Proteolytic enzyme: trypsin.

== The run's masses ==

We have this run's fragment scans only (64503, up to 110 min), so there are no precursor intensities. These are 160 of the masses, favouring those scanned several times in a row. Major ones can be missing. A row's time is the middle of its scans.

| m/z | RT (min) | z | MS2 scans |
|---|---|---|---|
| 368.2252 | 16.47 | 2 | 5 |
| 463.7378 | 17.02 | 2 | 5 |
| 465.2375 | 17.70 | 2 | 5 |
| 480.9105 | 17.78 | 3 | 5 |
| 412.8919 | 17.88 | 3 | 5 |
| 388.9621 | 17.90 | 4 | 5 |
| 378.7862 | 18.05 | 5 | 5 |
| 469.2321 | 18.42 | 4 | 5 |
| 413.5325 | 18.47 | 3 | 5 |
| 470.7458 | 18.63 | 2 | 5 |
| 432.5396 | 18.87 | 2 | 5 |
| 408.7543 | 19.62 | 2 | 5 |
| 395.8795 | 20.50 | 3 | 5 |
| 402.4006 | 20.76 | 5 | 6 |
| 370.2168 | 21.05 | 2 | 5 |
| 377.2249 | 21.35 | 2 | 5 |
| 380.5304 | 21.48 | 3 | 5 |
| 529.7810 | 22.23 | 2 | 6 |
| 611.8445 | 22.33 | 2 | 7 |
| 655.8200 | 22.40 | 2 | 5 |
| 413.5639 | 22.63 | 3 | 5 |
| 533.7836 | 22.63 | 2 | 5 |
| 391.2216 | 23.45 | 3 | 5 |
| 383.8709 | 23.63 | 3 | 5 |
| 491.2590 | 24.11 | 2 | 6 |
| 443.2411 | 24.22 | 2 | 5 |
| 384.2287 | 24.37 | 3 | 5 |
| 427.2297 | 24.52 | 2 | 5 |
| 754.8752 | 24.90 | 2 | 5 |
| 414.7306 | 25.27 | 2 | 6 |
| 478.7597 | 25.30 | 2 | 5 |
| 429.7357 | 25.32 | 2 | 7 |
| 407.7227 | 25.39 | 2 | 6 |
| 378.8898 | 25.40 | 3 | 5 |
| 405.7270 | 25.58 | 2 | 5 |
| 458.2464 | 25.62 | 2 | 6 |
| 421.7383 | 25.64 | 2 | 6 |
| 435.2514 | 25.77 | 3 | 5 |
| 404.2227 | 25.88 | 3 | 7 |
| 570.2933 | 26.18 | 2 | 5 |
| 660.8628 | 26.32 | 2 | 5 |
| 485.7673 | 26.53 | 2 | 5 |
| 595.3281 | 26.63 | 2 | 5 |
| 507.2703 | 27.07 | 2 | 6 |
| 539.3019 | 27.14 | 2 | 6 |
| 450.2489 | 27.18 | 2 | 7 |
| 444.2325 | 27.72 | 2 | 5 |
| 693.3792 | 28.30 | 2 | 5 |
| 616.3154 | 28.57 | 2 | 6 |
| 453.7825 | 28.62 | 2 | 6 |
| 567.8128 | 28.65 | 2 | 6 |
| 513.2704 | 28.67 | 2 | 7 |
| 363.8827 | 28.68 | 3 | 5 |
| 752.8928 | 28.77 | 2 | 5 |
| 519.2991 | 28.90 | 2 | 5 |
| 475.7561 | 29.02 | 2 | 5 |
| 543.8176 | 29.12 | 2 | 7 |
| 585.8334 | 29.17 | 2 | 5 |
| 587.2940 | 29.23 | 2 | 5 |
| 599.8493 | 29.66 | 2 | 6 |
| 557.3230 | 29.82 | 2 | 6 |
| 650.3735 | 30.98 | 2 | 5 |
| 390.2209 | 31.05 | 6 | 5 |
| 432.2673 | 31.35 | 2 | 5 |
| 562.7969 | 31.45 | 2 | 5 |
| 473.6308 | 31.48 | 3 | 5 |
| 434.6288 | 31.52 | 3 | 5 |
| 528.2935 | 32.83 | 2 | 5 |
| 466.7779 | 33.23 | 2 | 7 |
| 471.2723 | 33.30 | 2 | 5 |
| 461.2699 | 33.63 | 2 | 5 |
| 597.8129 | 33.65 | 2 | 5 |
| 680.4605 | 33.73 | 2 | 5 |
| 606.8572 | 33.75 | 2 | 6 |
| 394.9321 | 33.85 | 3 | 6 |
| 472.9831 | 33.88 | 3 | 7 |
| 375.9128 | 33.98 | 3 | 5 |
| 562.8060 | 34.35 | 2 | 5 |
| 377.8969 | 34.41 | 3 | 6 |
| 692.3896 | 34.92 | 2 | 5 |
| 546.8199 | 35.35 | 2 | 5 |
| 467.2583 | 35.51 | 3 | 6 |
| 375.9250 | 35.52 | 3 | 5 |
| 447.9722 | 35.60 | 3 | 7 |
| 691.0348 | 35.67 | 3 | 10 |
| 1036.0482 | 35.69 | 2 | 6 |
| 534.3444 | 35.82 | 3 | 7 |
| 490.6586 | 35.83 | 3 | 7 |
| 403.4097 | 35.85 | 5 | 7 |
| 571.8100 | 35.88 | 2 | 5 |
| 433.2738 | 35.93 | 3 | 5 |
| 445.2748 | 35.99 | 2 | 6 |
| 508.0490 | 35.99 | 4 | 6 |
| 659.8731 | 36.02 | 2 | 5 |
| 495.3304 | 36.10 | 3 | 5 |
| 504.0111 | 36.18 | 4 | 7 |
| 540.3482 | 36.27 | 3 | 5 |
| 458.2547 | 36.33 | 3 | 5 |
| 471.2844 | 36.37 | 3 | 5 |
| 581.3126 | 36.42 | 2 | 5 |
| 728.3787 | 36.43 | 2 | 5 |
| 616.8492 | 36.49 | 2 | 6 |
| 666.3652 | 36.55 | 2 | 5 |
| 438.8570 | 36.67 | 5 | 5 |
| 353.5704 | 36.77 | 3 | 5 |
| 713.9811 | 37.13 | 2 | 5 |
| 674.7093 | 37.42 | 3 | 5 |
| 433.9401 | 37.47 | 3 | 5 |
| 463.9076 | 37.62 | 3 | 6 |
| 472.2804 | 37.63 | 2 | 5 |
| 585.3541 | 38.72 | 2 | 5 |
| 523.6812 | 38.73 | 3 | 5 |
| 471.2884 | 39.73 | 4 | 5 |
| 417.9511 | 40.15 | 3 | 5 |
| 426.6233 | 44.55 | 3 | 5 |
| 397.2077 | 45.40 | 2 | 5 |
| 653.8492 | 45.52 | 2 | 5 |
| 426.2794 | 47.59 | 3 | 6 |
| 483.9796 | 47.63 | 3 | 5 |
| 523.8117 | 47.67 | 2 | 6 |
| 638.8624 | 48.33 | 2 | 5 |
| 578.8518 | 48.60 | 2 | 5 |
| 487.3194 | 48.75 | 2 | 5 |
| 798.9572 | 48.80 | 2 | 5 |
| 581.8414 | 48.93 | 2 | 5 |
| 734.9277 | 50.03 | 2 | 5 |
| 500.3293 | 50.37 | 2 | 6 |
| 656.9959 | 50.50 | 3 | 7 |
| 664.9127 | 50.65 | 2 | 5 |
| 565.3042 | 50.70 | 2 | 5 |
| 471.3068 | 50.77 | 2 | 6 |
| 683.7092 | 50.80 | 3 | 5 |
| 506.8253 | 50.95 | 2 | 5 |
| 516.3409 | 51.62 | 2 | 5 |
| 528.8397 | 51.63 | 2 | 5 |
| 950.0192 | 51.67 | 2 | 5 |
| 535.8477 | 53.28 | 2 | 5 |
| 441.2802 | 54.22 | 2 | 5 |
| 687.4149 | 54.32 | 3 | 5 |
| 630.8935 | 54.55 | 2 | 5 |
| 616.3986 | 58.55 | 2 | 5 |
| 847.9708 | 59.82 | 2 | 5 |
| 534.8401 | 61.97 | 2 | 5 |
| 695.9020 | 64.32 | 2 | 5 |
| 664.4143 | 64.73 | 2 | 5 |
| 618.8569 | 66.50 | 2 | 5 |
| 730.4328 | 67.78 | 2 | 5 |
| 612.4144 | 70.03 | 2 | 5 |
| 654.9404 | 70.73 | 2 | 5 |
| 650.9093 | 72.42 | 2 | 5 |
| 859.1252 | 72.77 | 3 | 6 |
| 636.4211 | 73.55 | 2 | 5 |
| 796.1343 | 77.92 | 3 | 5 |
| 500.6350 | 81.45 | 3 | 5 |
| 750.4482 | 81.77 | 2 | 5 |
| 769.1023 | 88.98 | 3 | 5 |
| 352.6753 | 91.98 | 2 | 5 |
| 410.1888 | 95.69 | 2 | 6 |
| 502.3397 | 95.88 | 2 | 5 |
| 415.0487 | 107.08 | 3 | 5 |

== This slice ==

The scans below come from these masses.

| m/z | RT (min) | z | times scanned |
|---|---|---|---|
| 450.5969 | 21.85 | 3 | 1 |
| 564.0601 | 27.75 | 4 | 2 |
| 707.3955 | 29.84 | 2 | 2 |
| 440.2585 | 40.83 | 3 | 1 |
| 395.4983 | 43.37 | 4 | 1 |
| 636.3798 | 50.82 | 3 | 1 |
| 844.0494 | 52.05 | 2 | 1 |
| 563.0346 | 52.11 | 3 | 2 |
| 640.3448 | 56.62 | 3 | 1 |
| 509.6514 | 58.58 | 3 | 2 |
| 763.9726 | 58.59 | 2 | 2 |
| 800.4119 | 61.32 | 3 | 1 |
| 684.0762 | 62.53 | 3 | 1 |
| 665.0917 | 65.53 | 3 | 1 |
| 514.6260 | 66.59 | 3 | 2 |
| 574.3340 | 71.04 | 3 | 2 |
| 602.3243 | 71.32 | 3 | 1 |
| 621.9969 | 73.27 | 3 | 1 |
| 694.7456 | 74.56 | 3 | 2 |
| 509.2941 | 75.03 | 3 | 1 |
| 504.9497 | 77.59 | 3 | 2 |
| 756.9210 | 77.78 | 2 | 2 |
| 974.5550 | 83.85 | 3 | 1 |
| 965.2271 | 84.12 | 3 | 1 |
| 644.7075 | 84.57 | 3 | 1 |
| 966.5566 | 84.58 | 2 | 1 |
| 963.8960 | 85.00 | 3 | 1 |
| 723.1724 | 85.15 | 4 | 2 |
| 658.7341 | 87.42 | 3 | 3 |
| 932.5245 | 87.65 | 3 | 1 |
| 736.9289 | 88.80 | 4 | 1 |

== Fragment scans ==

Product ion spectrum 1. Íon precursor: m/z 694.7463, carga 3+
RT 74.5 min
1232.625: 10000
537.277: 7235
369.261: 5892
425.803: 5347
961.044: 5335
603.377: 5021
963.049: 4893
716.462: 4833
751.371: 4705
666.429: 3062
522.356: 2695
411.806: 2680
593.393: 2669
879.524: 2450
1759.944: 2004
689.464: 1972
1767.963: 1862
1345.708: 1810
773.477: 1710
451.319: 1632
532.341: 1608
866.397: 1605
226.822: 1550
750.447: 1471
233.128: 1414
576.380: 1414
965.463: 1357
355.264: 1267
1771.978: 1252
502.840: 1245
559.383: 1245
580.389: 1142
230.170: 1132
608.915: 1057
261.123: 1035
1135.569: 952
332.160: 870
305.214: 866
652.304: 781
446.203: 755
Ions assigned:
537.277 y4
652.304 y5 +D
751.371 y6 +V
866.397 y7 +D
965.463 y8 +V
1135.569 y10 +GL
1232.625 y11 +P
1345.708 y12 +I
369.261 b1(2+) +[+304.2071]-K[+304.2071]
425.803 b2(2+) +I
502.840 b4(2+) +PG
559.383 b5(2+) +L
608.915 b6(2+) +V
666.429 b7(2+) +D
773.477 b9(2+) +VD
305.214 intact tag
Rank 1: [+304.2071]-K[+304.2071]IPGLVDVDTNFR (firm)
Another precursor seems to contribute: [+304.2071]-GGIAIYPYANYAAK[+304.2071], 3+, precursor 694.06. Ions: y1 451.319, y2 522.356, b3 532.341, y3 593.393, b4 603.377, b5 716.462, b6 879.524

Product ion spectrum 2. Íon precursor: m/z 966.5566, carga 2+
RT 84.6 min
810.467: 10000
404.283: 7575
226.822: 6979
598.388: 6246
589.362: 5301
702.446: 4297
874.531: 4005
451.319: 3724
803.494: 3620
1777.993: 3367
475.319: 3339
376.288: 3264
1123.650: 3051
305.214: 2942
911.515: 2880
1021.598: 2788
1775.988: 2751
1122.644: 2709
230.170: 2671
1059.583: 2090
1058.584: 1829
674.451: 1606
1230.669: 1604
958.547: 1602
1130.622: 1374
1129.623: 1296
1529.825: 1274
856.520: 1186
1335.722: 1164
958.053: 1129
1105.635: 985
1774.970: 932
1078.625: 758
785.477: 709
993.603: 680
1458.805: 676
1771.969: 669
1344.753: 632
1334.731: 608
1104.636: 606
Ions assigned:
451.319 y1 +K[+304.2071]
598.388 y2 +F
810.467 y4 +PD
911.515 y5 +T
1058.584 y6 +F
1129.623 y7 +A
1230.669 y8 +T
404.283 b1 +[+304.2071]-V
475.319 b2 +A
589.362 b3 +N
702.446 b4 +L
803.494 b5 +T
874.531 b6 +A
1021.598 b7 +F
1122.644 b8 +T
1334.731 b10 +PD
785.477 b5-18
856.520 b6-18
1104.636 b8-18
376.288 a1
674.451 a4
993.603 a7
958.053 precursor-17(2+)
305.214 intact tag
958.547 precursor-17(2+) 13C
1059.583 y6 13C
1123.650 b8 13C
1130.622 y7 13C
Rank 1: [+304.2071]-VANLTAFTPDFK[+304.2071] (firm)

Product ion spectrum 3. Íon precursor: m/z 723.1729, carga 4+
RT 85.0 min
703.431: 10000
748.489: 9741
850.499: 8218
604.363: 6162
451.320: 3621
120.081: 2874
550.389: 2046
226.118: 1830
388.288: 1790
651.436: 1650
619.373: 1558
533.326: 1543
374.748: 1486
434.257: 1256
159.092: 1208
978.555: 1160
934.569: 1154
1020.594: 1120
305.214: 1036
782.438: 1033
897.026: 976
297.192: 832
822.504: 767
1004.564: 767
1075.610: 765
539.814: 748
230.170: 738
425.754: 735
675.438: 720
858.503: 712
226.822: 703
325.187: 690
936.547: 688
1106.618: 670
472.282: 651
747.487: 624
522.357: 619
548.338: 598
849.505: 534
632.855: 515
Ions assigned:
451.320 y1 +K[+304.2071]
550.389 y2 +V
651.436 y3 +T
748.489 y4 +P
374.748 y4(2+)
934.569 y5 +W
858.503 y9(2+)
936.547 y11(2+) +GV
1020.594 y13(2+) +PA
434.257 b1 +[+304.2071]-E
533.326 b2 +V
604.363 b3 +A
703.431 b4 +V
850.499 b5 +F
1075.610 b8 +PAG
897.026 b12(2+)
978.555 b13(2+) +Y
849.505 y9-18(2+)
675.438 a4
822.504 a5
226.118 int(PAG)
325.187 int(PAGV)
548.338 int(DK[+304.2071])
619.373 int(ADK[+304.2071])
782.438 int(ADK[+304.2071]Y)
120.081 imm F
159.092 imm W
305.214 intact tag
Rank 1: [+304.2071]-EVAVFPAGVADK[+304.2071]YWPTVK[+304.2071] (firm)

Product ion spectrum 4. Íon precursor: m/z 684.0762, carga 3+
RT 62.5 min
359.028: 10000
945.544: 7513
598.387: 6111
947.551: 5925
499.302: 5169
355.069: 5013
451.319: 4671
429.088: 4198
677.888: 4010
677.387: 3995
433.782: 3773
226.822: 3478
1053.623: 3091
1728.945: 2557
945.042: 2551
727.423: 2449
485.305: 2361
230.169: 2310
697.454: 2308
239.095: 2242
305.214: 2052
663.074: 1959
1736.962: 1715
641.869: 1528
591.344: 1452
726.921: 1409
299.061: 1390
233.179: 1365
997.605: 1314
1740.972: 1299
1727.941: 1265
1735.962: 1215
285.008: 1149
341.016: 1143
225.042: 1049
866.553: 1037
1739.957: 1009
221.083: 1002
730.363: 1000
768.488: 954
Ions assigned:
451.319 y1 +K[+304.2071]
598.387 y2 +F
697.454 y3 +V
768.488 y4 +A
1053.623 y7 +PST
866.553 b2 +[+304.2071]-K[+304.2071]E
433.782 b2(2+)
997.605 b3 +M
499.302 b3(2+)
591.344 b5(2+) +PS
641.869 b6(2+) +T
677.387 b7(2+) +A
726.921 b8(2+) +V
305.214 intact tag
677.888 b7(2+) 13C
727.423 b8(2+) 13C
Rank 1: [+304.2071]-K[+304.2071]EMPSTAVFK[+304.2071] (firm)

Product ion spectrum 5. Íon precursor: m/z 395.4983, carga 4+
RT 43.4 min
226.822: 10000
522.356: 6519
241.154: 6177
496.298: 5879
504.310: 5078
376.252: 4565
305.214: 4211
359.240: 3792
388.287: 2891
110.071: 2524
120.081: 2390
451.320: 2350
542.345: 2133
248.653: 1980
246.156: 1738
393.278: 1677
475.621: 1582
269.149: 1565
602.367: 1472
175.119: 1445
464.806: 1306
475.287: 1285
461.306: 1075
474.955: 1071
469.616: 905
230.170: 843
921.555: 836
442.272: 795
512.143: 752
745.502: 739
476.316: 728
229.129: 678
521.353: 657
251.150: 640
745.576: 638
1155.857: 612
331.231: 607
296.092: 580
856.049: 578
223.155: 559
Ions assigned:
175.119 y1 +R
246.156 y2 +A
359.240 y3 +L
496.298 y4 +H
248.653 y4(2+)
464.806 y5(2+) +K[+304.2071]
602.367 y7(2+) +QF
376.252 b1 +[+304.2071]-A
504.310 b2 +Q
542.345 b4(2+) +FK[+304.2071]
229.129 y2-17
476.316 a2
223.155 int(HL-28)
251.150 int(HL)
110.071 imm H
120.081 imm F
305.214 intact tag
Rank 1: [+304.2071]-AQFK[+304.2071]HLAR (firm)

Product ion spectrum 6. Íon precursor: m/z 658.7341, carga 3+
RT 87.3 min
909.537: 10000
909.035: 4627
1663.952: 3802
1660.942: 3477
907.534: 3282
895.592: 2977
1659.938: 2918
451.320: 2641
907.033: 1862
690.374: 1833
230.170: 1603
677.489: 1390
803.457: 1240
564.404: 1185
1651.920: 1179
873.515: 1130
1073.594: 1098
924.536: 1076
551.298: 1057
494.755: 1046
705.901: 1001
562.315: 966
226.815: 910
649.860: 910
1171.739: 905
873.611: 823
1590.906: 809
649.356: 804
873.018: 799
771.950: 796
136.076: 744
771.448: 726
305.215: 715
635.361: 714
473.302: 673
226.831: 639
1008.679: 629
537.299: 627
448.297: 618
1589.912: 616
Ions assigned: no ion series assigned
Rank 1: no peptide assigned

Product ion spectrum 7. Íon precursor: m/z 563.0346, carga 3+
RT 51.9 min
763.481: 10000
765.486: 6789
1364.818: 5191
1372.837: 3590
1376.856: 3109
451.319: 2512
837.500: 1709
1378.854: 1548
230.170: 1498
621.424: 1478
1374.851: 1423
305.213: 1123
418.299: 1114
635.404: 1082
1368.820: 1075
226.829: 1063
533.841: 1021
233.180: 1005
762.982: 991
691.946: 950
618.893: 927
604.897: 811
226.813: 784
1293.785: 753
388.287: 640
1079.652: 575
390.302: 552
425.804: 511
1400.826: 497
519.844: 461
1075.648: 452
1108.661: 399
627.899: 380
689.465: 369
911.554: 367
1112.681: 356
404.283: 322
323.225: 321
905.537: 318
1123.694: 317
Ions assigned:
451.319 y1 +K[+304.2071]
621.424 y3 +GI
837.500 y5 +SE
635.404 y6(2+) +K[+304.2071]
418.299 b1 +[+304.2071]-L
425.804 b2(2+) +K[+304.2071]
533.841 b4(2+) +SE
1123.694 b5 +G
618.893 b6(2+) +I
390.302 a1
305.213 intact tag
Rank 1: [+304.2071]-LK[+304.2071]SEGIK[+304.2071] (firm)

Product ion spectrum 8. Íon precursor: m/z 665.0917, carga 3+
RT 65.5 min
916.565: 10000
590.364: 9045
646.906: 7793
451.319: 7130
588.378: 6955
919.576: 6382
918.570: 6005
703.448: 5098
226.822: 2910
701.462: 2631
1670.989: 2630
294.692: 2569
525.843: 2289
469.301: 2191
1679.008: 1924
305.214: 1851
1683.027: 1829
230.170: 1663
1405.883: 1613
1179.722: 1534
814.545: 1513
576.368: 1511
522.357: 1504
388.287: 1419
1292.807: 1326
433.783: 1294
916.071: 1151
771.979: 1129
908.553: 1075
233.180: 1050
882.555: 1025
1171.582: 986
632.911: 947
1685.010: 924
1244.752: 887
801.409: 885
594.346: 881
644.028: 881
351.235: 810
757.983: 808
Ions assigned:
451.319 y1 +K[+304.2071]
588.378 y2 +H
294.692 y2(2+)
701.462 y3 +L
351.235 y3(2+)
814.545 y4 +L
433.783 b2(2+) +[+304.2071]-K[+304.2071]E
469.301 b3(2+) +A
525.843 b4(2+) +L
1179.722 b5 +E
590.364 b5(2+)
1292.807 b6 +L
646.906 b6(2+)
1405.883 b7 +L
703.448 b7(2+)
771.979 b8(2+) +H
305.214 intact tag
Rank 1: [+304.2071]-K[+304.2071]EALELLHK[+304.2071] (firm)

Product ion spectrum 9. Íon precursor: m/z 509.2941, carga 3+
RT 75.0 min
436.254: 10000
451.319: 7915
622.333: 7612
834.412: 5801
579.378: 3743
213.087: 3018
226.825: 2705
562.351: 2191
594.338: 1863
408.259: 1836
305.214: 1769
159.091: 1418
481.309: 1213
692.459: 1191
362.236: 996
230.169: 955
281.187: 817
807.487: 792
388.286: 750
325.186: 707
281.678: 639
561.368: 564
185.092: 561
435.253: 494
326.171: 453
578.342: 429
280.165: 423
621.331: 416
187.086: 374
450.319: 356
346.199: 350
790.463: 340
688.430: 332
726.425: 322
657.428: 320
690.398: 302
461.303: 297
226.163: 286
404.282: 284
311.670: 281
Ions assigned:
451.319 y1 +K[+304.2071]
226.163 y1(2+)
579.378 y2 +Q
692.459 y3 +L
807.487 y4 +D
436.254 b1 +[+304.2071]-M
622.333 b2 +W
834.412 b4 +PD
561.368 y2-18
562.351 y2-17
281.678 y2-17(2+)
790.463 y4-17
408.259 a1
594.338 a2
185.092 int(PD-28)
213.087 int(PD)
326.171 int(PDL)
159.091 imm W
305.214 intact tag
Rank 1: [+304.2071]-MWPDLQK[+304.2071] (firm)

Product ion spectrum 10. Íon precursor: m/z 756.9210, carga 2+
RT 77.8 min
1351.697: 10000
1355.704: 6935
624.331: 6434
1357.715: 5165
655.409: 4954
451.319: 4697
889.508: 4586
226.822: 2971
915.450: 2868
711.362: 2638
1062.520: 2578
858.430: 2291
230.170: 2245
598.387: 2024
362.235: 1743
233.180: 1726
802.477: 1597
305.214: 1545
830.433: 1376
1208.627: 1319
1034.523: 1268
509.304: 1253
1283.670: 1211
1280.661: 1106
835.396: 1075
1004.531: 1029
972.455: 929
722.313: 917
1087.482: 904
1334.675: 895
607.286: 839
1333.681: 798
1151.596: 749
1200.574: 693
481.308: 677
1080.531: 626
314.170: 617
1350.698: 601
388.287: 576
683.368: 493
Ions assigned:
451.319 y1 +K[+304.2071]
598.387 y2 +F
655.409 y3 +G
802.477 y4 +F
889.508 y5 +S
1004.531 y6 +D
1151.596 y7 +F
362.235 b1 +[+304.2071]-G
509.304 b2 +F
624.331 b3 +D
711.362 b4 +S
858.430 b5 +F
915.450 b6 +G
1062.520 b7 +F
481.308 a2
683.368 a4
830.433 a5
1034.523 a7
305.214 intact tag
Rank 1: [+304.2071]-GFDSFGFK[+304.2071] (firm)

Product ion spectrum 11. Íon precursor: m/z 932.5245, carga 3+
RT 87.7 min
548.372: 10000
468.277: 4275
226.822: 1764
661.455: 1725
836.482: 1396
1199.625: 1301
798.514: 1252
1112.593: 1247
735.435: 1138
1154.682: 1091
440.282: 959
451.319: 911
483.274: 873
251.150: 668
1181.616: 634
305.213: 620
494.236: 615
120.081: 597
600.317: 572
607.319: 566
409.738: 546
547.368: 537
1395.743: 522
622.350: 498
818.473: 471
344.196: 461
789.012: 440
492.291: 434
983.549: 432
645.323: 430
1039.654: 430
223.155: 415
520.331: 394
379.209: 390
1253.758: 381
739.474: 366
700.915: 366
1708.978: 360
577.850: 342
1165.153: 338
Ions assigned:
451.319 y1 +K[+304.2071]
548.372 y2 +P
661.455 y3 +L
798.514 y4 +H
1039.654 y7 +GAI
520.331 y7(2+)
1154.682 y8 +N[+0.9840]
577.850 y8(2+)
1253.758 y9 +V
700.915 y10(2+) +F
468.277 b1 +[+304.2071]-Y
622.350 b3 +PG
735.435 b4 +L
836.482 b5 +T
983.549 b6 +F
1112.593 b7 +E
1199.625 b8 +S
1395.743 b10 +PV
818.473 b5-18
1181.616 b8-18
440.282 a1
223.155 int(IH-28)
251.150 int(IH)
344.196 int(PVF)
379.209 int(GAIH)
645.323 int(PGLTFE)
120.081 imm F
305.213 intact tag
Rank 1: [+304.2071]-YPGLTFESPVFVN[+0.9840]GAIHLPK[+304.2071] (firm)

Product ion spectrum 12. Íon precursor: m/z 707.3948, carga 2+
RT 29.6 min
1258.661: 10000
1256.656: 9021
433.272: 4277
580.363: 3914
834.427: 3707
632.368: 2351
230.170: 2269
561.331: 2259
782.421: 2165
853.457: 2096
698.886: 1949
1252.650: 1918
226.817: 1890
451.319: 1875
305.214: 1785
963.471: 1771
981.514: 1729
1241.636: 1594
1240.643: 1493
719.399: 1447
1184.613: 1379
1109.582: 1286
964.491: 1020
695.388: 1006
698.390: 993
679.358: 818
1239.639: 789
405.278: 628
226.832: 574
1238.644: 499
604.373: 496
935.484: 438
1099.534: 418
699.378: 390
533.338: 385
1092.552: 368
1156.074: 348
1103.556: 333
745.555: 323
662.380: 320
Ions assigned:
451.319 y1 +K[+304.2071]
580.363 y2 +E
695.388 y3 +D
782.421 y4 +S
853.457 y5 +A
981.514 y6 +Q
433.272 b1 +[+304.2071]-Q
561.331 b2 +Q
632.368 b3 +A
719.399 b4 +S
834.427 b5 +D
963.471 b6 +E
964.491 y6-17
405.278 a1
533.338 a2
604.373 a3
698.390 precursor-18(2+)
698.886 precursor-17(2+)
305.214 intact tag
Rank 1: [+304.2071]-QQASDEK[+304.2071] (firm)

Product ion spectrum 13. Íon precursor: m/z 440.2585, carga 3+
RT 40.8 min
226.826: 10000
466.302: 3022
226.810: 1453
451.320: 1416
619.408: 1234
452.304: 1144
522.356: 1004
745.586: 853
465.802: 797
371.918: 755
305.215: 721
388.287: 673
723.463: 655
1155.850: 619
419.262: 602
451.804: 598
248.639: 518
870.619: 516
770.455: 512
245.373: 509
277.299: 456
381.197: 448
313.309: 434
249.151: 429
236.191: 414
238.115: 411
Ions assigned: no ion series assigned
Rank 1: unknown

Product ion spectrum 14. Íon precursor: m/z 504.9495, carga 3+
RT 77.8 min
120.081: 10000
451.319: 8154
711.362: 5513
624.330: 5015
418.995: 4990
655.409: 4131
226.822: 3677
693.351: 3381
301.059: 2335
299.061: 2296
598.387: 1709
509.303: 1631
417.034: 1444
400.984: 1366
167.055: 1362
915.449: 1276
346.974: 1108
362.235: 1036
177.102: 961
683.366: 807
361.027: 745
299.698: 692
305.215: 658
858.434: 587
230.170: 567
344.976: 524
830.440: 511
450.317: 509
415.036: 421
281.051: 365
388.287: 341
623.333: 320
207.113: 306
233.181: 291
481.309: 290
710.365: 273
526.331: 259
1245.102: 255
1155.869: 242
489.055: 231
The same neutral mass as scan 10, at another charge and at about the same time. Shared peaks include that scan's b2, b3, b4, b5, b6, y1, y2 and y3.
Ions assigned:
451.319 y1 +K[+304.2071]
598.387 y2 +F
299.698 y2(2+)
655.409 y3 +G
362.235 b1 +[+304.2071]-G
509.303 b2 +F
624.330 b3 +D
711.362 b4 +S
858.434 b5 +F
915.449 b6 +G
693.351 b4-18
481.309 a2
683.366 a4
830.440 a5
120.081 imm F
305.215 intact tag
Rank 1: [+304.2071]-GFDSFGFK[+304.2071] (firm)

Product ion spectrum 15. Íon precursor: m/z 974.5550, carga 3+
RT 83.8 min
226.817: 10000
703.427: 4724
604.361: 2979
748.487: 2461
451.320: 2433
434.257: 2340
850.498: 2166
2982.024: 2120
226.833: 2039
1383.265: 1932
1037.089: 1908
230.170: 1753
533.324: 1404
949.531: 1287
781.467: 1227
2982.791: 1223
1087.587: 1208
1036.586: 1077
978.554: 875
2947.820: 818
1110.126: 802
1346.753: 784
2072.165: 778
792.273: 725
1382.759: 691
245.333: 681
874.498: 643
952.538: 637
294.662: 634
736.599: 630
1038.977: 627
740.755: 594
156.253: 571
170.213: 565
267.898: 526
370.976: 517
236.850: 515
Compared with scan 3, the neutral mass is about 31.98 Da heavier. Recurring here: scan 3's b1, b2, b3, b4, b5, b13(2+), y1 and y4. Shifted by that mass, divided by the ion's charge: scan 3's y9(2+) to 874.498, y11(2+) to 952.538, y13(2+) to 1036.586.
Ions assigned:
451.320 y1 +K[+304.2071]
748.487 y4 +PTV
781.467 y7(2+) +K[+304.2071]YW[+31.9898]
874.498 y9(2+) +AD
952.538 y11(2+) +GV
2072.165 y13 +PA
1036.586 y13(2+)
1110.126 y14(2+) +F
434.257 b1 +[+304.2071]-E
533.324 b2 +V
604.361 b3 +A
703.427 b4 +V
850.498 b5 +F
978.554 b13(2+)
1087.587 b14(2+) +W[+31.9898]
949.531 y5-17
1037.089 y13(2+) 13C
Rank 1: [+304.2071]-EVAVFPAGVADK[+304.2071]YW[+31.9898]PTVK[+304.2071] (good)

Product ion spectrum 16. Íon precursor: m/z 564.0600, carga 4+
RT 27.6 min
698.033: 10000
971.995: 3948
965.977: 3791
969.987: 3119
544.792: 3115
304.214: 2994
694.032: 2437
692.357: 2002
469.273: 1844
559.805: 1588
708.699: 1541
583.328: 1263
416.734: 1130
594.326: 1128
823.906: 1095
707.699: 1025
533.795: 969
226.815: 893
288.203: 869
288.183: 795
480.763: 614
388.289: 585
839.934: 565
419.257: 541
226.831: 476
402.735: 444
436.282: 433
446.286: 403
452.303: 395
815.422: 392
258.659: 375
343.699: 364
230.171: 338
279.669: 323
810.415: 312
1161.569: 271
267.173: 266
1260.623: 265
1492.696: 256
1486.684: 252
Ions assigned:
304.214 y2(2+) +K[+304.2071]R
469.273 y5(2+) +NSE
533.795 y6(2+) +E
583.328 y7(2+) +V
839.934 y11(2+)
419.257 b1 +[+304.2071]-N
288.183 b2(2+) +R
416.734 b4(2+) +QE
480.763 b5(2+) +Q
544.792 b6(2+) +Q
594.326 b7(2+) +V
823.906 b11(2+)
279.669 b2-17(2+)
343.699 b3-17(2+)
559.805 precursor-17(4+)
Rank 1: [+304.2071]-NRQEQQVENSEK[+304.2071]R (firm)

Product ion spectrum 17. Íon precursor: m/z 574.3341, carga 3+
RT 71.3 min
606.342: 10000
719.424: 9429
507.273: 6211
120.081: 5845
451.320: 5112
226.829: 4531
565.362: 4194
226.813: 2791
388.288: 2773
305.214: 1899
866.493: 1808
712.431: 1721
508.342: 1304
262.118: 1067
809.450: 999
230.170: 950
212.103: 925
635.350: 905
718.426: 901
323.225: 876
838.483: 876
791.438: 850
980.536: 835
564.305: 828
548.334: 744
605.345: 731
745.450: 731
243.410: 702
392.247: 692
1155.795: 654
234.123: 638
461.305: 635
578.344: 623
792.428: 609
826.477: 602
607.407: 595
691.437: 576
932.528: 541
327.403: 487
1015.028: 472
Ions assigned: no ion series assigned
Rank 1: not identified

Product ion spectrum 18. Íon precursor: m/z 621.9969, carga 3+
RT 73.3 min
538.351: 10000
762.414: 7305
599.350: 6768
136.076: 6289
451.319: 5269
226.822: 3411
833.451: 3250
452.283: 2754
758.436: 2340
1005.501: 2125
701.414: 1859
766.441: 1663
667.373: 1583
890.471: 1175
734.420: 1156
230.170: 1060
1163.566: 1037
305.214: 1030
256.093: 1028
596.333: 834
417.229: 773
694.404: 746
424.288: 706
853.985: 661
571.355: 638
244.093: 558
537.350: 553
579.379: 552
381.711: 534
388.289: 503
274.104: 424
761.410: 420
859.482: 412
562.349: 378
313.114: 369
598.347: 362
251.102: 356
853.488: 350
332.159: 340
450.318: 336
Ions assigned:
451.319 y1 +K[+304.2071]
538.351 y2 +S
701.414 y3 +Y
758.436 y4 +G
859.482 y5 +T
452.283 b1 +[+304.2071]-F
599.350 b2 +F
762.414 b3 +Y
833.451 b4 +A
890.471 b5 +G
1005.501 b6 +D
1163.566 b8 +TG
424.288 a1
571.355 a2
734.420 a3
244.093 int(AGD)
251.102 int(YS)
256.093 int(GDT-18)
274.104 int(GDT)
136.076 imm Y
305.214 intact tag
Rank 1: [+304.2071]-FFYAGDTGYSK[+304.2071] (firm)

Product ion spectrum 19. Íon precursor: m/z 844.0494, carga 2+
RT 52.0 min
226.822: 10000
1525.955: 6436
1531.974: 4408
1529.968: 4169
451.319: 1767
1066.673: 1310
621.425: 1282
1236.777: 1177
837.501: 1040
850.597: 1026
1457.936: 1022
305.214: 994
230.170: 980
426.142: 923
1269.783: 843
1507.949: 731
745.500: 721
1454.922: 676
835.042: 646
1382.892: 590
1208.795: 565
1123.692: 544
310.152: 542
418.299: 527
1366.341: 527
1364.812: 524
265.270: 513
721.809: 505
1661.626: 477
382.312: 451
Same neutral mass as scan 7, at another charge and at about the same time. Recurring here: that scan's b1, b5, y1, y3 and y5.
Ions assigned:
451.319 y1 +K[+304.2071]
621.425 y3 +GI
837.501 y5 +SE
418.299 b1 +[+304.2071]-L
850.597 b2 +K[+304.2071]
1066.673 b4 +SE
1123.692 b5 +G
1236.777 b6 +I
835.042 precursor-18(2+)
305.214 intact tag
Rank 1: [+304.2071]-LK[+304.2071]SEGIK[+304.2071] (good)

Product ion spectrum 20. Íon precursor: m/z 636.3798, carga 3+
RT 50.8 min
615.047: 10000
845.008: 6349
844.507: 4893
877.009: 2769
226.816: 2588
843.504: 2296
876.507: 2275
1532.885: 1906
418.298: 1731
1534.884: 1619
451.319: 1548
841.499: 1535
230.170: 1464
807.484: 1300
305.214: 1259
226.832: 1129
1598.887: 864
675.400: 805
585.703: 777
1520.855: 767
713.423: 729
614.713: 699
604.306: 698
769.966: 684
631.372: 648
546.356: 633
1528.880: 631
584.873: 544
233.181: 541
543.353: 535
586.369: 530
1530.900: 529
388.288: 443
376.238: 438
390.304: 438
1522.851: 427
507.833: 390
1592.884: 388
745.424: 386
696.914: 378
Ions assigned:
451.319 y1 +K[+304.2071]
507.833 y3(2+) +MK[+304.2071]
543.353 y4(2+) +A
745.424 y7(2+) +QEM[+15.9949]
418.298 b1 +[+304.2071]-L
546.356 b2 +Q
675.400 b3 +E
713.423 y7-64(2+)
390.304 a1
615.047 precursor-64(3+)
305.214 intact tag
Rank 1: [+304.2071]-LQEM[+15.9949]AMK[+304.2071]K[+304.2071] (good)

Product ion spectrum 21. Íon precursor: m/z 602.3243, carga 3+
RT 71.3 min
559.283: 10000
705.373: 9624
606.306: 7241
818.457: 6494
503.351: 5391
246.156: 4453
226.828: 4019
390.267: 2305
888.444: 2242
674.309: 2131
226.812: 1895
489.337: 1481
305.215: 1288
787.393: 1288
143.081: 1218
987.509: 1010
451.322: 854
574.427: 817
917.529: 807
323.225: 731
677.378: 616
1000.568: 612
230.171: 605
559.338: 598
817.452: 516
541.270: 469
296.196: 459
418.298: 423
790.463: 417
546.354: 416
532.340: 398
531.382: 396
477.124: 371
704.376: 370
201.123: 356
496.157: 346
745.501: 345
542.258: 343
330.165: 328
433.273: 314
Ions assigned:
246.156 y2 +AR
559.283 y5 +PTD
674.309 y6 +D
787.393 y7 +L
888.444 y8 +T
987.509 y9 +V
606.306 b3 +[+304.2071]-EGD
705.373 b4 +V
818.457 b5 +L
917.529 b6 +V
541.270 y5-18
542.258 y5-17
1000.568 b7-18
677.378 a4
790.463 a5
201.123 int(VT)
330.165 int(TLD)
305.215 intact tag
Rank 1: [+304.2071]-EGDVLVTLDPTDAR (firm)

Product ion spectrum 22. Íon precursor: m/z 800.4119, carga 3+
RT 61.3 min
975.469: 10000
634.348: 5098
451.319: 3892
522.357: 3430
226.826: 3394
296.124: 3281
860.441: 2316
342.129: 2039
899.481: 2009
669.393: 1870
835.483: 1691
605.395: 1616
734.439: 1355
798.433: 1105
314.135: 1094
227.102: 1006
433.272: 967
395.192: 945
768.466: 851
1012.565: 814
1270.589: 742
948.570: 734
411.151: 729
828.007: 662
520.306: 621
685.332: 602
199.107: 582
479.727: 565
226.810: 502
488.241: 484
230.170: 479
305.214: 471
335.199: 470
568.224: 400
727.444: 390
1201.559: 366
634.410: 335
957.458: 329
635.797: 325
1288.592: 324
Ions assigned:
451.319 y1 +K[+304.2071]
522.357 y2 +A
669.393 y3 +M[+15.9949]
335.199 y3(2+)
798.433 y4 +E
899.481 y5 +T
1012.565 y6 +L
433.272 b1 +[+304.2071]-Q
520.306 b2 +S
634.348 b3 +N
860.441 b5 +PE
975.469 b6 +D
1201.559 b8 +PE
1288.592 b9 +S
605.395 y3-64
734.439 y4-64
835.483 y5-64
948.570 y6-64
957.458 b6-18
1270.589 b9-18
199.107 int(PE-28)
227.102 int(PE)
296.124 int(PES-18)
314.135 int(PES)
342.129 int(PED)
568.224 int(PEDPE)
305.214 intact tag
Rank 1: [+304.2071]-QSNPEDPESVLTEM[+15.9949]AK[+304.2071] (firm)

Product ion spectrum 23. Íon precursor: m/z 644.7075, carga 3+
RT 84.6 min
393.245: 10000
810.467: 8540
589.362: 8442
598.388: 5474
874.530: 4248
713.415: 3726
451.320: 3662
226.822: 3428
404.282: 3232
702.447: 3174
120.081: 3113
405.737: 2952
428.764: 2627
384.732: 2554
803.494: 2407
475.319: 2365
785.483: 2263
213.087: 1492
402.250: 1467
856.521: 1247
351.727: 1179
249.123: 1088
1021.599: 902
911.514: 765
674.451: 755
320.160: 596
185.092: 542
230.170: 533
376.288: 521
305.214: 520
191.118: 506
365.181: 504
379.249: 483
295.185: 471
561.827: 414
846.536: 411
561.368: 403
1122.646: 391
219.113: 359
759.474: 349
The same neutral mass as scan 2, in a different charge state and at about the same time. Recurring here: that scan's b5, b6, b7, b8, y1, y2, y4 and y5.
Ions assigned:
451.320 y1 +K[+304.2071]
598.388 y2 +F
713.415 y3 +D
810.467 y4 +P
405.737 y4(2+)
911.514 y5 +T
404.282 b1 +[+304.2071]-V
475.319 b2 +A
589.362 b3 +N
702.447 b4 +L
803.494 b5 +T
874.530 b6 +A
1021.599 b7 +F
1122.646 b8 +T
785.483 b5-18
856.521 b6-18
376.288 a1
561.368 a3
674.451 a4
846.536 a6
185.092 int(PD-28)
191.118 int(AF-28)
213.087 int(PD)
219.113 int(AF)
249.123 int(FT)
320.160 int(TAF)
120.081 imm F
305.214 intact tag
Rank 1: [+304.2071]-VANLTAFTPDFK[+304.2071] (firm)

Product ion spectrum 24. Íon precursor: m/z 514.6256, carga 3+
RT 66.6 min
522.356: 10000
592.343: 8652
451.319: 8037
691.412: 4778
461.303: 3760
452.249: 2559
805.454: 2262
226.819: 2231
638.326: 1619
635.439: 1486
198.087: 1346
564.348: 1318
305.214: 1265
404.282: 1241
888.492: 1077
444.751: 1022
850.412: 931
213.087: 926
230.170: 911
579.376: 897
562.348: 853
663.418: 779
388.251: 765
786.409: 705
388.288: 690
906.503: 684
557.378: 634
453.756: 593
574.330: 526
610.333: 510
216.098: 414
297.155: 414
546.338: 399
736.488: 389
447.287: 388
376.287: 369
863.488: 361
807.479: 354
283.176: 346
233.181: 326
Compared with scan 9, this peptide measures about 15.99 Da heavier. Recurring here: that scan's y1, y2 and y4. Moved by the same mass: that scan's b1 to 452.249, b2 to 638.326, b4 to 850.412.
Ions assigned:
451.319 y1 +K[+304.2071]
579.376 y2 +Q
807.479 y4 +DL
452.249 b1 +[+304.2071]-M[+15.9949]
638.326 b2 +W
850.412 b4 +PD
562.348 y2-17
574.330 b2-64
786.409 b4-64
610.333 a2
305.214 intact tag
Rank 1: [+304.2071]-M[+15.9949]WPDLQK[+304.2071] (firm)
Another precursor seems to contribute: [+304.2071]-VGMVNTLAK[+304.2071], 3+, precursor 514.32. Ions: b2 461.303, y2 522.356, b3 592.343, y3 635.439, b4 691.412, y4 736.488, b5 805.454, b6 906.503

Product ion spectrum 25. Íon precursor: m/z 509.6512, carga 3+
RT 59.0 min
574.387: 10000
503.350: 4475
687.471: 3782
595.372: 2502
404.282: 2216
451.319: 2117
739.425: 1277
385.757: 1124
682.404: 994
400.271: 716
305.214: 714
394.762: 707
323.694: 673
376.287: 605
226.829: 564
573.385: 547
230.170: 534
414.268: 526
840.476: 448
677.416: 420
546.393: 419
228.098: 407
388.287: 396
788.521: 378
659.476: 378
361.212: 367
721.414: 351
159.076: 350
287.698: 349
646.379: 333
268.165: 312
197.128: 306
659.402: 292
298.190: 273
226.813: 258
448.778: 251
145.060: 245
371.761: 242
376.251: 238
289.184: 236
Ions assigned:
451.319 y1 +K[+304.2071]
595.372 y3 +SG
298.190 y3(2+)
682.404 y4 +S
739.425 y5 +G
840.476 y6 +T
404.282 b1 +[+304.2071]-V
503.350 b2 +V
574.387 b3 +A
687.471 b4 +L
788.521 b5 +T
289.184 y3-18(2+)
721.414 y5-18
361.212 y5-18(2+)
376.287 a1
546.393 a3
659.476 a4
145.060 int(GS)
159.076 int(TG)
305.214 intact tag
Rank 1: [+304.2071]-VVALTGSSGK[+304.2071] (firm)

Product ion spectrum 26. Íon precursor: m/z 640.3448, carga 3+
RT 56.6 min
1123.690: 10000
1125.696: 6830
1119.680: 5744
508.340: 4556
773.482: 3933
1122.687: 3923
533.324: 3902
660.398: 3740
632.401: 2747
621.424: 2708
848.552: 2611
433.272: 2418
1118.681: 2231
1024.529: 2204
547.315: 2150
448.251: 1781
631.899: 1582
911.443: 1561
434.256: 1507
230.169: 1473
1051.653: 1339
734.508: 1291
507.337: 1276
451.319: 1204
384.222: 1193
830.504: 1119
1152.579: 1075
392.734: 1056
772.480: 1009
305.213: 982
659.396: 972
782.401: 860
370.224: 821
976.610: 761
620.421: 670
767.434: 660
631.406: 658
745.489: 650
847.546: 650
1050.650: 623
Ions assigned:
782.401 y6
911.443 y7 +E
1024.529 y8 +I
1152.579 y9 +Q
434.256 b1 +[+304.2071]-E
533.324 b2 +V
767.434 b4 +PH
384.222 b4(2+)
448.251 b5(2+) +Q
305.213 intact tag
Rank 1: [+304.2071]-EVPHQIETYETLR (firm)

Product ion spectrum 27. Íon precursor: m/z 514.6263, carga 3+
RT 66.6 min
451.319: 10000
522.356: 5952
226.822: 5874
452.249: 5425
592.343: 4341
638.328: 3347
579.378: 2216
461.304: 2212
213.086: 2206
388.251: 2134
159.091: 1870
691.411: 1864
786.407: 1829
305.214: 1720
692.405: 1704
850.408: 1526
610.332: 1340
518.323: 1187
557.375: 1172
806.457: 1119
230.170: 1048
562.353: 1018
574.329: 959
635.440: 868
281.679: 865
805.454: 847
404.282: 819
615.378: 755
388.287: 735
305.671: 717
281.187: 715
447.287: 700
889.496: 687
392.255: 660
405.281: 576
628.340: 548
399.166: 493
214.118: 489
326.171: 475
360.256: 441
The same precursor as scan 24 and at about the same time. Recurring here: scan 24's b1, b2, b4, y1 and y2.
Ions assigned:
451.319 y1 +K[+304.2071]
579.378 y2 +Q
452.249 b1 +[+304.2071]-M[+15.9949]
638.328 b2 +W
850.408 b4 +PD
562.353 y2-17
281.679 y2-17(2+)
574.329 b2-64
786.407 b4-64
610.332 a2
326.171 int(PDL)
399.166 int(WPD)
159.091 imm W
305.214 intact tag
Rank 1: [+304.2071]-M[+15.9949]WPDLQK[+304.2071] (firm)
Another precursor seems to contribute: [+304.2071]-VGMVNTLAK[+304.2071], 3+, precursor 514.32. Ions: b2 461.304, y2 522.356, b3 592.343, y3 635.440, b4 691.411, b5 805.454

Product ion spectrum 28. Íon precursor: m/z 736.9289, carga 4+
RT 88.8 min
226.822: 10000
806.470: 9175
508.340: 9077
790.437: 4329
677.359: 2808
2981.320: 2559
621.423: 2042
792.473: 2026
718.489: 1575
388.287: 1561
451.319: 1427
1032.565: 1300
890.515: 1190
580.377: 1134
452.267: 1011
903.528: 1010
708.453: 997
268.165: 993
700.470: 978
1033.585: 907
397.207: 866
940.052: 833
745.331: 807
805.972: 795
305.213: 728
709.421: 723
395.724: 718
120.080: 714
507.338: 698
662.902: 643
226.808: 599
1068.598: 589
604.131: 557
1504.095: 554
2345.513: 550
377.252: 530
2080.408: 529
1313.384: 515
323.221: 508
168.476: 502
Ions assigned:
451.319 y1 +K[+304.2071]
508.340 y2 +G
621.423 y3 +L
708.453 y4 +S
677.359 b3 +[+304.2071]-AWD
790.437 b4 +L
903.528 b5 +L
1032.565 b6 +E
806.470 b8(2+) +FK[+304.2071]
890.515 b10(2+) +PA
940.052 b11(2+) +V
1068.598 b14(2+) +EGA
792.473 y5-17
268.165 int(PAV)
397.207 int(PAVE)
580.377 int(FK[+304.2071])
700.470 int(K[+304.2071]PAV)
709.421 int(EFK[+304.2071])
120.080 imm F
305.213 intact tag
Rank 1: [+304.2071]-AWDLLEFK[+304.2071]PAVEGATSLGK[+304.2071] (firm)

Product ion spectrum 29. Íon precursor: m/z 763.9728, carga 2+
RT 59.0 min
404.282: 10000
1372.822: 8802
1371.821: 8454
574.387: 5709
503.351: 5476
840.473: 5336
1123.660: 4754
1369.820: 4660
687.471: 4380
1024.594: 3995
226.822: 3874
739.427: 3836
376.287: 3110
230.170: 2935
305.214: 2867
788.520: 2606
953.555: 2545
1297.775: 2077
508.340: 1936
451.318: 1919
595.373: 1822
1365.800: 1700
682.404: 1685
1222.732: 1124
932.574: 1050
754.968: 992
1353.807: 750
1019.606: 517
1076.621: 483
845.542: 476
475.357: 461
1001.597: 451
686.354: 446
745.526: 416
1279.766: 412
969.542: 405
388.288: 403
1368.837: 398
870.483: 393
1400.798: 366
The same neutral mass as scan 25, at another charge and at about the same time. Recurring here: scan 25's b3, b4, b5, y1, y3, y4, y5 and y6.
Ions assigned:
451.318 y1 +K[+304.2071]
508.340 y2 +G
595.373 y3 +S
682.404 y4 +S
739.427 y5 +G
840.473 y6 +T
953.555 y7 +L
1024.594 y8 +A
1123.660 y9 +V
404.282 b1 +[+304.2071]-V
503.351 b2 +V
574.387 b3 +A
687.471 b4 +L
788.520 b5 +T
845.542 b6 +G
932.574 b7 +S
1019.606 b8 +S
1076.621 b9 +G
1001.597 b8-18
376.287 a1
475.357 a2
754.968 precursor-18(2+)
305.214 intact tag
Rank 1: [+304.2071]-VVALTGSSGK[+304.2071] (firm)

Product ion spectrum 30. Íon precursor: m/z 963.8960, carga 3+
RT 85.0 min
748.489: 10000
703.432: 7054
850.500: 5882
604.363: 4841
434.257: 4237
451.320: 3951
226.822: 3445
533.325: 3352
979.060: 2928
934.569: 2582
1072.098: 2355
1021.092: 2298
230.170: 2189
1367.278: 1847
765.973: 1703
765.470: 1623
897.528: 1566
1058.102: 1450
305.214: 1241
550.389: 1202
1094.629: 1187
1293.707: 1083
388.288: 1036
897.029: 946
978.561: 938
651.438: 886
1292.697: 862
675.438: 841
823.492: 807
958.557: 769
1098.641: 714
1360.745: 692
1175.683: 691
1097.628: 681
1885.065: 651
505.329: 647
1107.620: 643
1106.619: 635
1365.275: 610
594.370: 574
The same neutral mass as scan 3, in a different charge state and at about the same time. Shared peaks include that scan's b5, b12(2+), b13(2+), y1, y2, y3, y4 and y5.
Ions assigned:
451.320 y1 +K[+304.2071]
550.389 y2 +V
651.438 y3 +T
748.489 y4 +P
934.569 y5 +W
1097.628 y6 +Y
765.470 y7(2+) +K[+304.2071]
434.257 b1 +[+304.2071]-E
533.325 b2 +V
604.363 b3 +A
703.432 b4 +V
850.500 b5 +F
1360.745 b11
897.029 b12(2+) +K[+304.2071]
978.561 b13(2+) +Y
505.329 a2
675.438 a4
305.214 intact tag
765.973 y7(2+) 13C
897.528 b12(2+) 13C
1098.641 y6 13C
Rank 1: [+304.2071]-EVAVFPAGVADK[+304.2071]YWPTVK[+304.2071] (firm)

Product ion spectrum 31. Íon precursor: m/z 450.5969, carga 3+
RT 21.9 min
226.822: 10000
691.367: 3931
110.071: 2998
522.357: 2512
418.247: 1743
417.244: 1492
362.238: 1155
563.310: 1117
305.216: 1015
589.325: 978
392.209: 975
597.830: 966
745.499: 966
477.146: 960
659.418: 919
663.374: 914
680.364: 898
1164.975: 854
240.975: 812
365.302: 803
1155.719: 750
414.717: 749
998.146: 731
Ions assigned:
522.357 y2 +AK[+304.2071]
659.418 y3 +H
362.238 b1 +[+304.2071]-G
563.310 b3 +SN
691.367 b4 +Q
414.717 b5(2+) +H
663.374 a4
110.071 imm H
305.216 intact tag
Rank 1: [+304.2071]-GSNQHAK[+304.2071] (good)

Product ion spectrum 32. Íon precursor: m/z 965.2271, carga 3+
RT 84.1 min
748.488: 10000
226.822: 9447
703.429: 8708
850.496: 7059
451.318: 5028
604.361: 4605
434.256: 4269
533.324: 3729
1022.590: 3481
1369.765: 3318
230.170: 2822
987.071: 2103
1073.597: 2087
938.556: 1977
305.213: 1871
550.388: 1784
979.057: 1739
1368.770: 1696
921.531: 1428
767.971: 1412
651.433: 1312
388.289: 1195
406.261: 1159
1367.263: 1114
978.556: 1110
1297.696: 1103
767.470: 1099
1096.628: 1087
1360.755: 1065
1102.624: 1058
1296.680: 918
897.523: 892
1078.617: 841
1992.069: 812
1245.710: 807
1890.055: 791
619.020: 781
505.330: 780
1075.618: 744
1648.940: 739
Relative to scan 30, this peptide measures about 3.99 Da heavier. Recurring here: that scan's b4, b5, b11, b13(2+), y1, y2, y3 and y4. Moved by the same mass, divided by the ion's charge: scan 30's y5 to 938.556, y7(2+) to 767.470.
Ions assigned:
451.318 y1 +K[+304.2071]
550.388 y2 +V
651.433 y3 +T
748.488 y4 +P
938.556 y5 +W[+3.9949]
767.470 y7(2+) +K[+304.2071]Y
1648.940 y8 +D
1022.590 y13(2+)
434.256 b1 +[+304.2071]-E
533.324 b2 +V
604.361 b3 +A
703.429 b4 +V
850.496 b5 +F
1075.618 b8 +PAG
1245.710 b10 +VA
1360.755 b11 +D
978.556 b13(2+) +K[+304.2071]Y
1073.597 b14(2+) +W[+3.9949]
921.531 y5-17
406.261 a1
505.330 a2
305.213 intact tag
767.971 y7(2+) 13C
979.057 b13(2+) 13C
Rank 1: [+304.2071]-EVAVFPAGVADK[+304.2071]YW[+3.9949]PTVK[+304.2071] (good)

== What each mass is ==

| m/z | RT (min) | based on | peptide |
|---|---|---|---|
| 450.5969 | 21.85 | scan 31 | [+304.2071]-GSNQHAK[+304.2071] |
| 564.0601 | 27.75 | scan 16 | [+304.2071]-NRQEQQVENSEK[+304.2071]R |
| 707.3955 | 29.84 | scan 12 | [+304.2071]-QQASDEK[+304.2071] |
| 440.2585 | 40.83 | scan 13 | unknown |
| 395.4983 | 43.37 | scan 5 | [+304.2071]-AQFK[+304.2071]HLAR |
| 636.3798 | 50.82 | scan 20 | [+304.2071]-LQEM[+15.9949]AMK[+304.2071]K[+304.2071] |
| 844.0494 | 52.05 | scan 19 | [+304.2071]-LK[+304.2071]SEGIK[+304.2071] |
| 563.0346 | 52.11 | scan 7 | [+304.2071]-LK[+304.2071]SEGIK[+304.2071] |
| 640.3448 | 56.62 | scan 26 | [+304.2071]-EVPHQIETYETLR |
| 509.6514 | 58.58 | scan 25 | [+304.2071]-VVALTGSSGK[+304.2071] |
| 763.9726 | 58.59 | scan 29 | [+304.2071]-VVALTGSSGK[+304.2071] |
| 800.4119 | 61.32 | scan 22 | [+304.2071]-QSNPEDPESVLTEM[+15.9949]AK[+304.2071] |
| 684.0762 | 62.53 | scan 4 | [+304.2071]-K[+304.2071]EMPSTAVFK[+304.2071] |
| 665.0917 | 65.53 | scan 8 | [+304.2071]-K[+304.2071]EALELLHK[+304.2071] |
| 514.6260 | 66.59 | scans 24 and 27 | [+304.2071]-M[+15.9949]WPDLQK[+304.2071] |
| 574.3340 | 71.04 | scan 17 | unknown |
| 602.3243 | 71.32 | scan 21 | [+304.2071]-EGDVLVTLDPTDAR |
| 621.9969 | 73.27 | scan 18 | [+304.2071]-FFYAGDTGYSK[+304.2071] |
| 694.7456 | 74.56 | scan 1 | [+304.2071]-K[+304.2071]IPGLVDVDTNFR |
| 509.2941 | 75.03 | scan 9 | [+304.2071]-MWPDLQK[+304.2071] |
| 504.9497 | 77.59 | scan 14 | [+304.2071]-GFDSFGFK[+304.2071] |
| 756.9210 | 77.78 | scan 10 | [+304.2071]-GFDSFGFK[+304.2071] |
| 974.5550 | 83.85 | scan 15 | [+304.2071]-EVAVFPAGVADK[+304.2071]YW[+31.9898]PTVK[+304.2071] |
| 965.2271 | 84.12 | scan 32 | [+304.2071]-EVAVFPAGVADK[+304.2071]YW[+3.9949]PTVK[+304.2071] |
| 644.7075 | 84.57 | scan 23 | [+304.2071]-VANLTAFTPDFK[+304.2071] |
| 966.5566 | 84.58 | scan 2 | [+304.2071]-VANLTAFTPDFK[+304.2071] |
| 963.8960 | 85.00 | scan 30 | [+304.2071]-EVAVFPAGVADK[+304.2071]YWPTVK[+304.2071] |
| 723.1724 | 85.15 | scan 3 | [+304.2071]-EVAVFPAGVADK[+304.2071]YWPTVK[+304.2071] |
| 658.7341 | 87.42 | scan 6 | unknown |
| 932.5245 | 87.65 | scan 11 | [+304.2071]-YPGLTFESPVFVN[+0.9840]GAIHLPK[+304.2071] |
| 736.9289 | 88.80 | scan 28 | [+304.2071]-AWDLLEFK[+304.2071]PAVEGATSLGK[+304.2071] |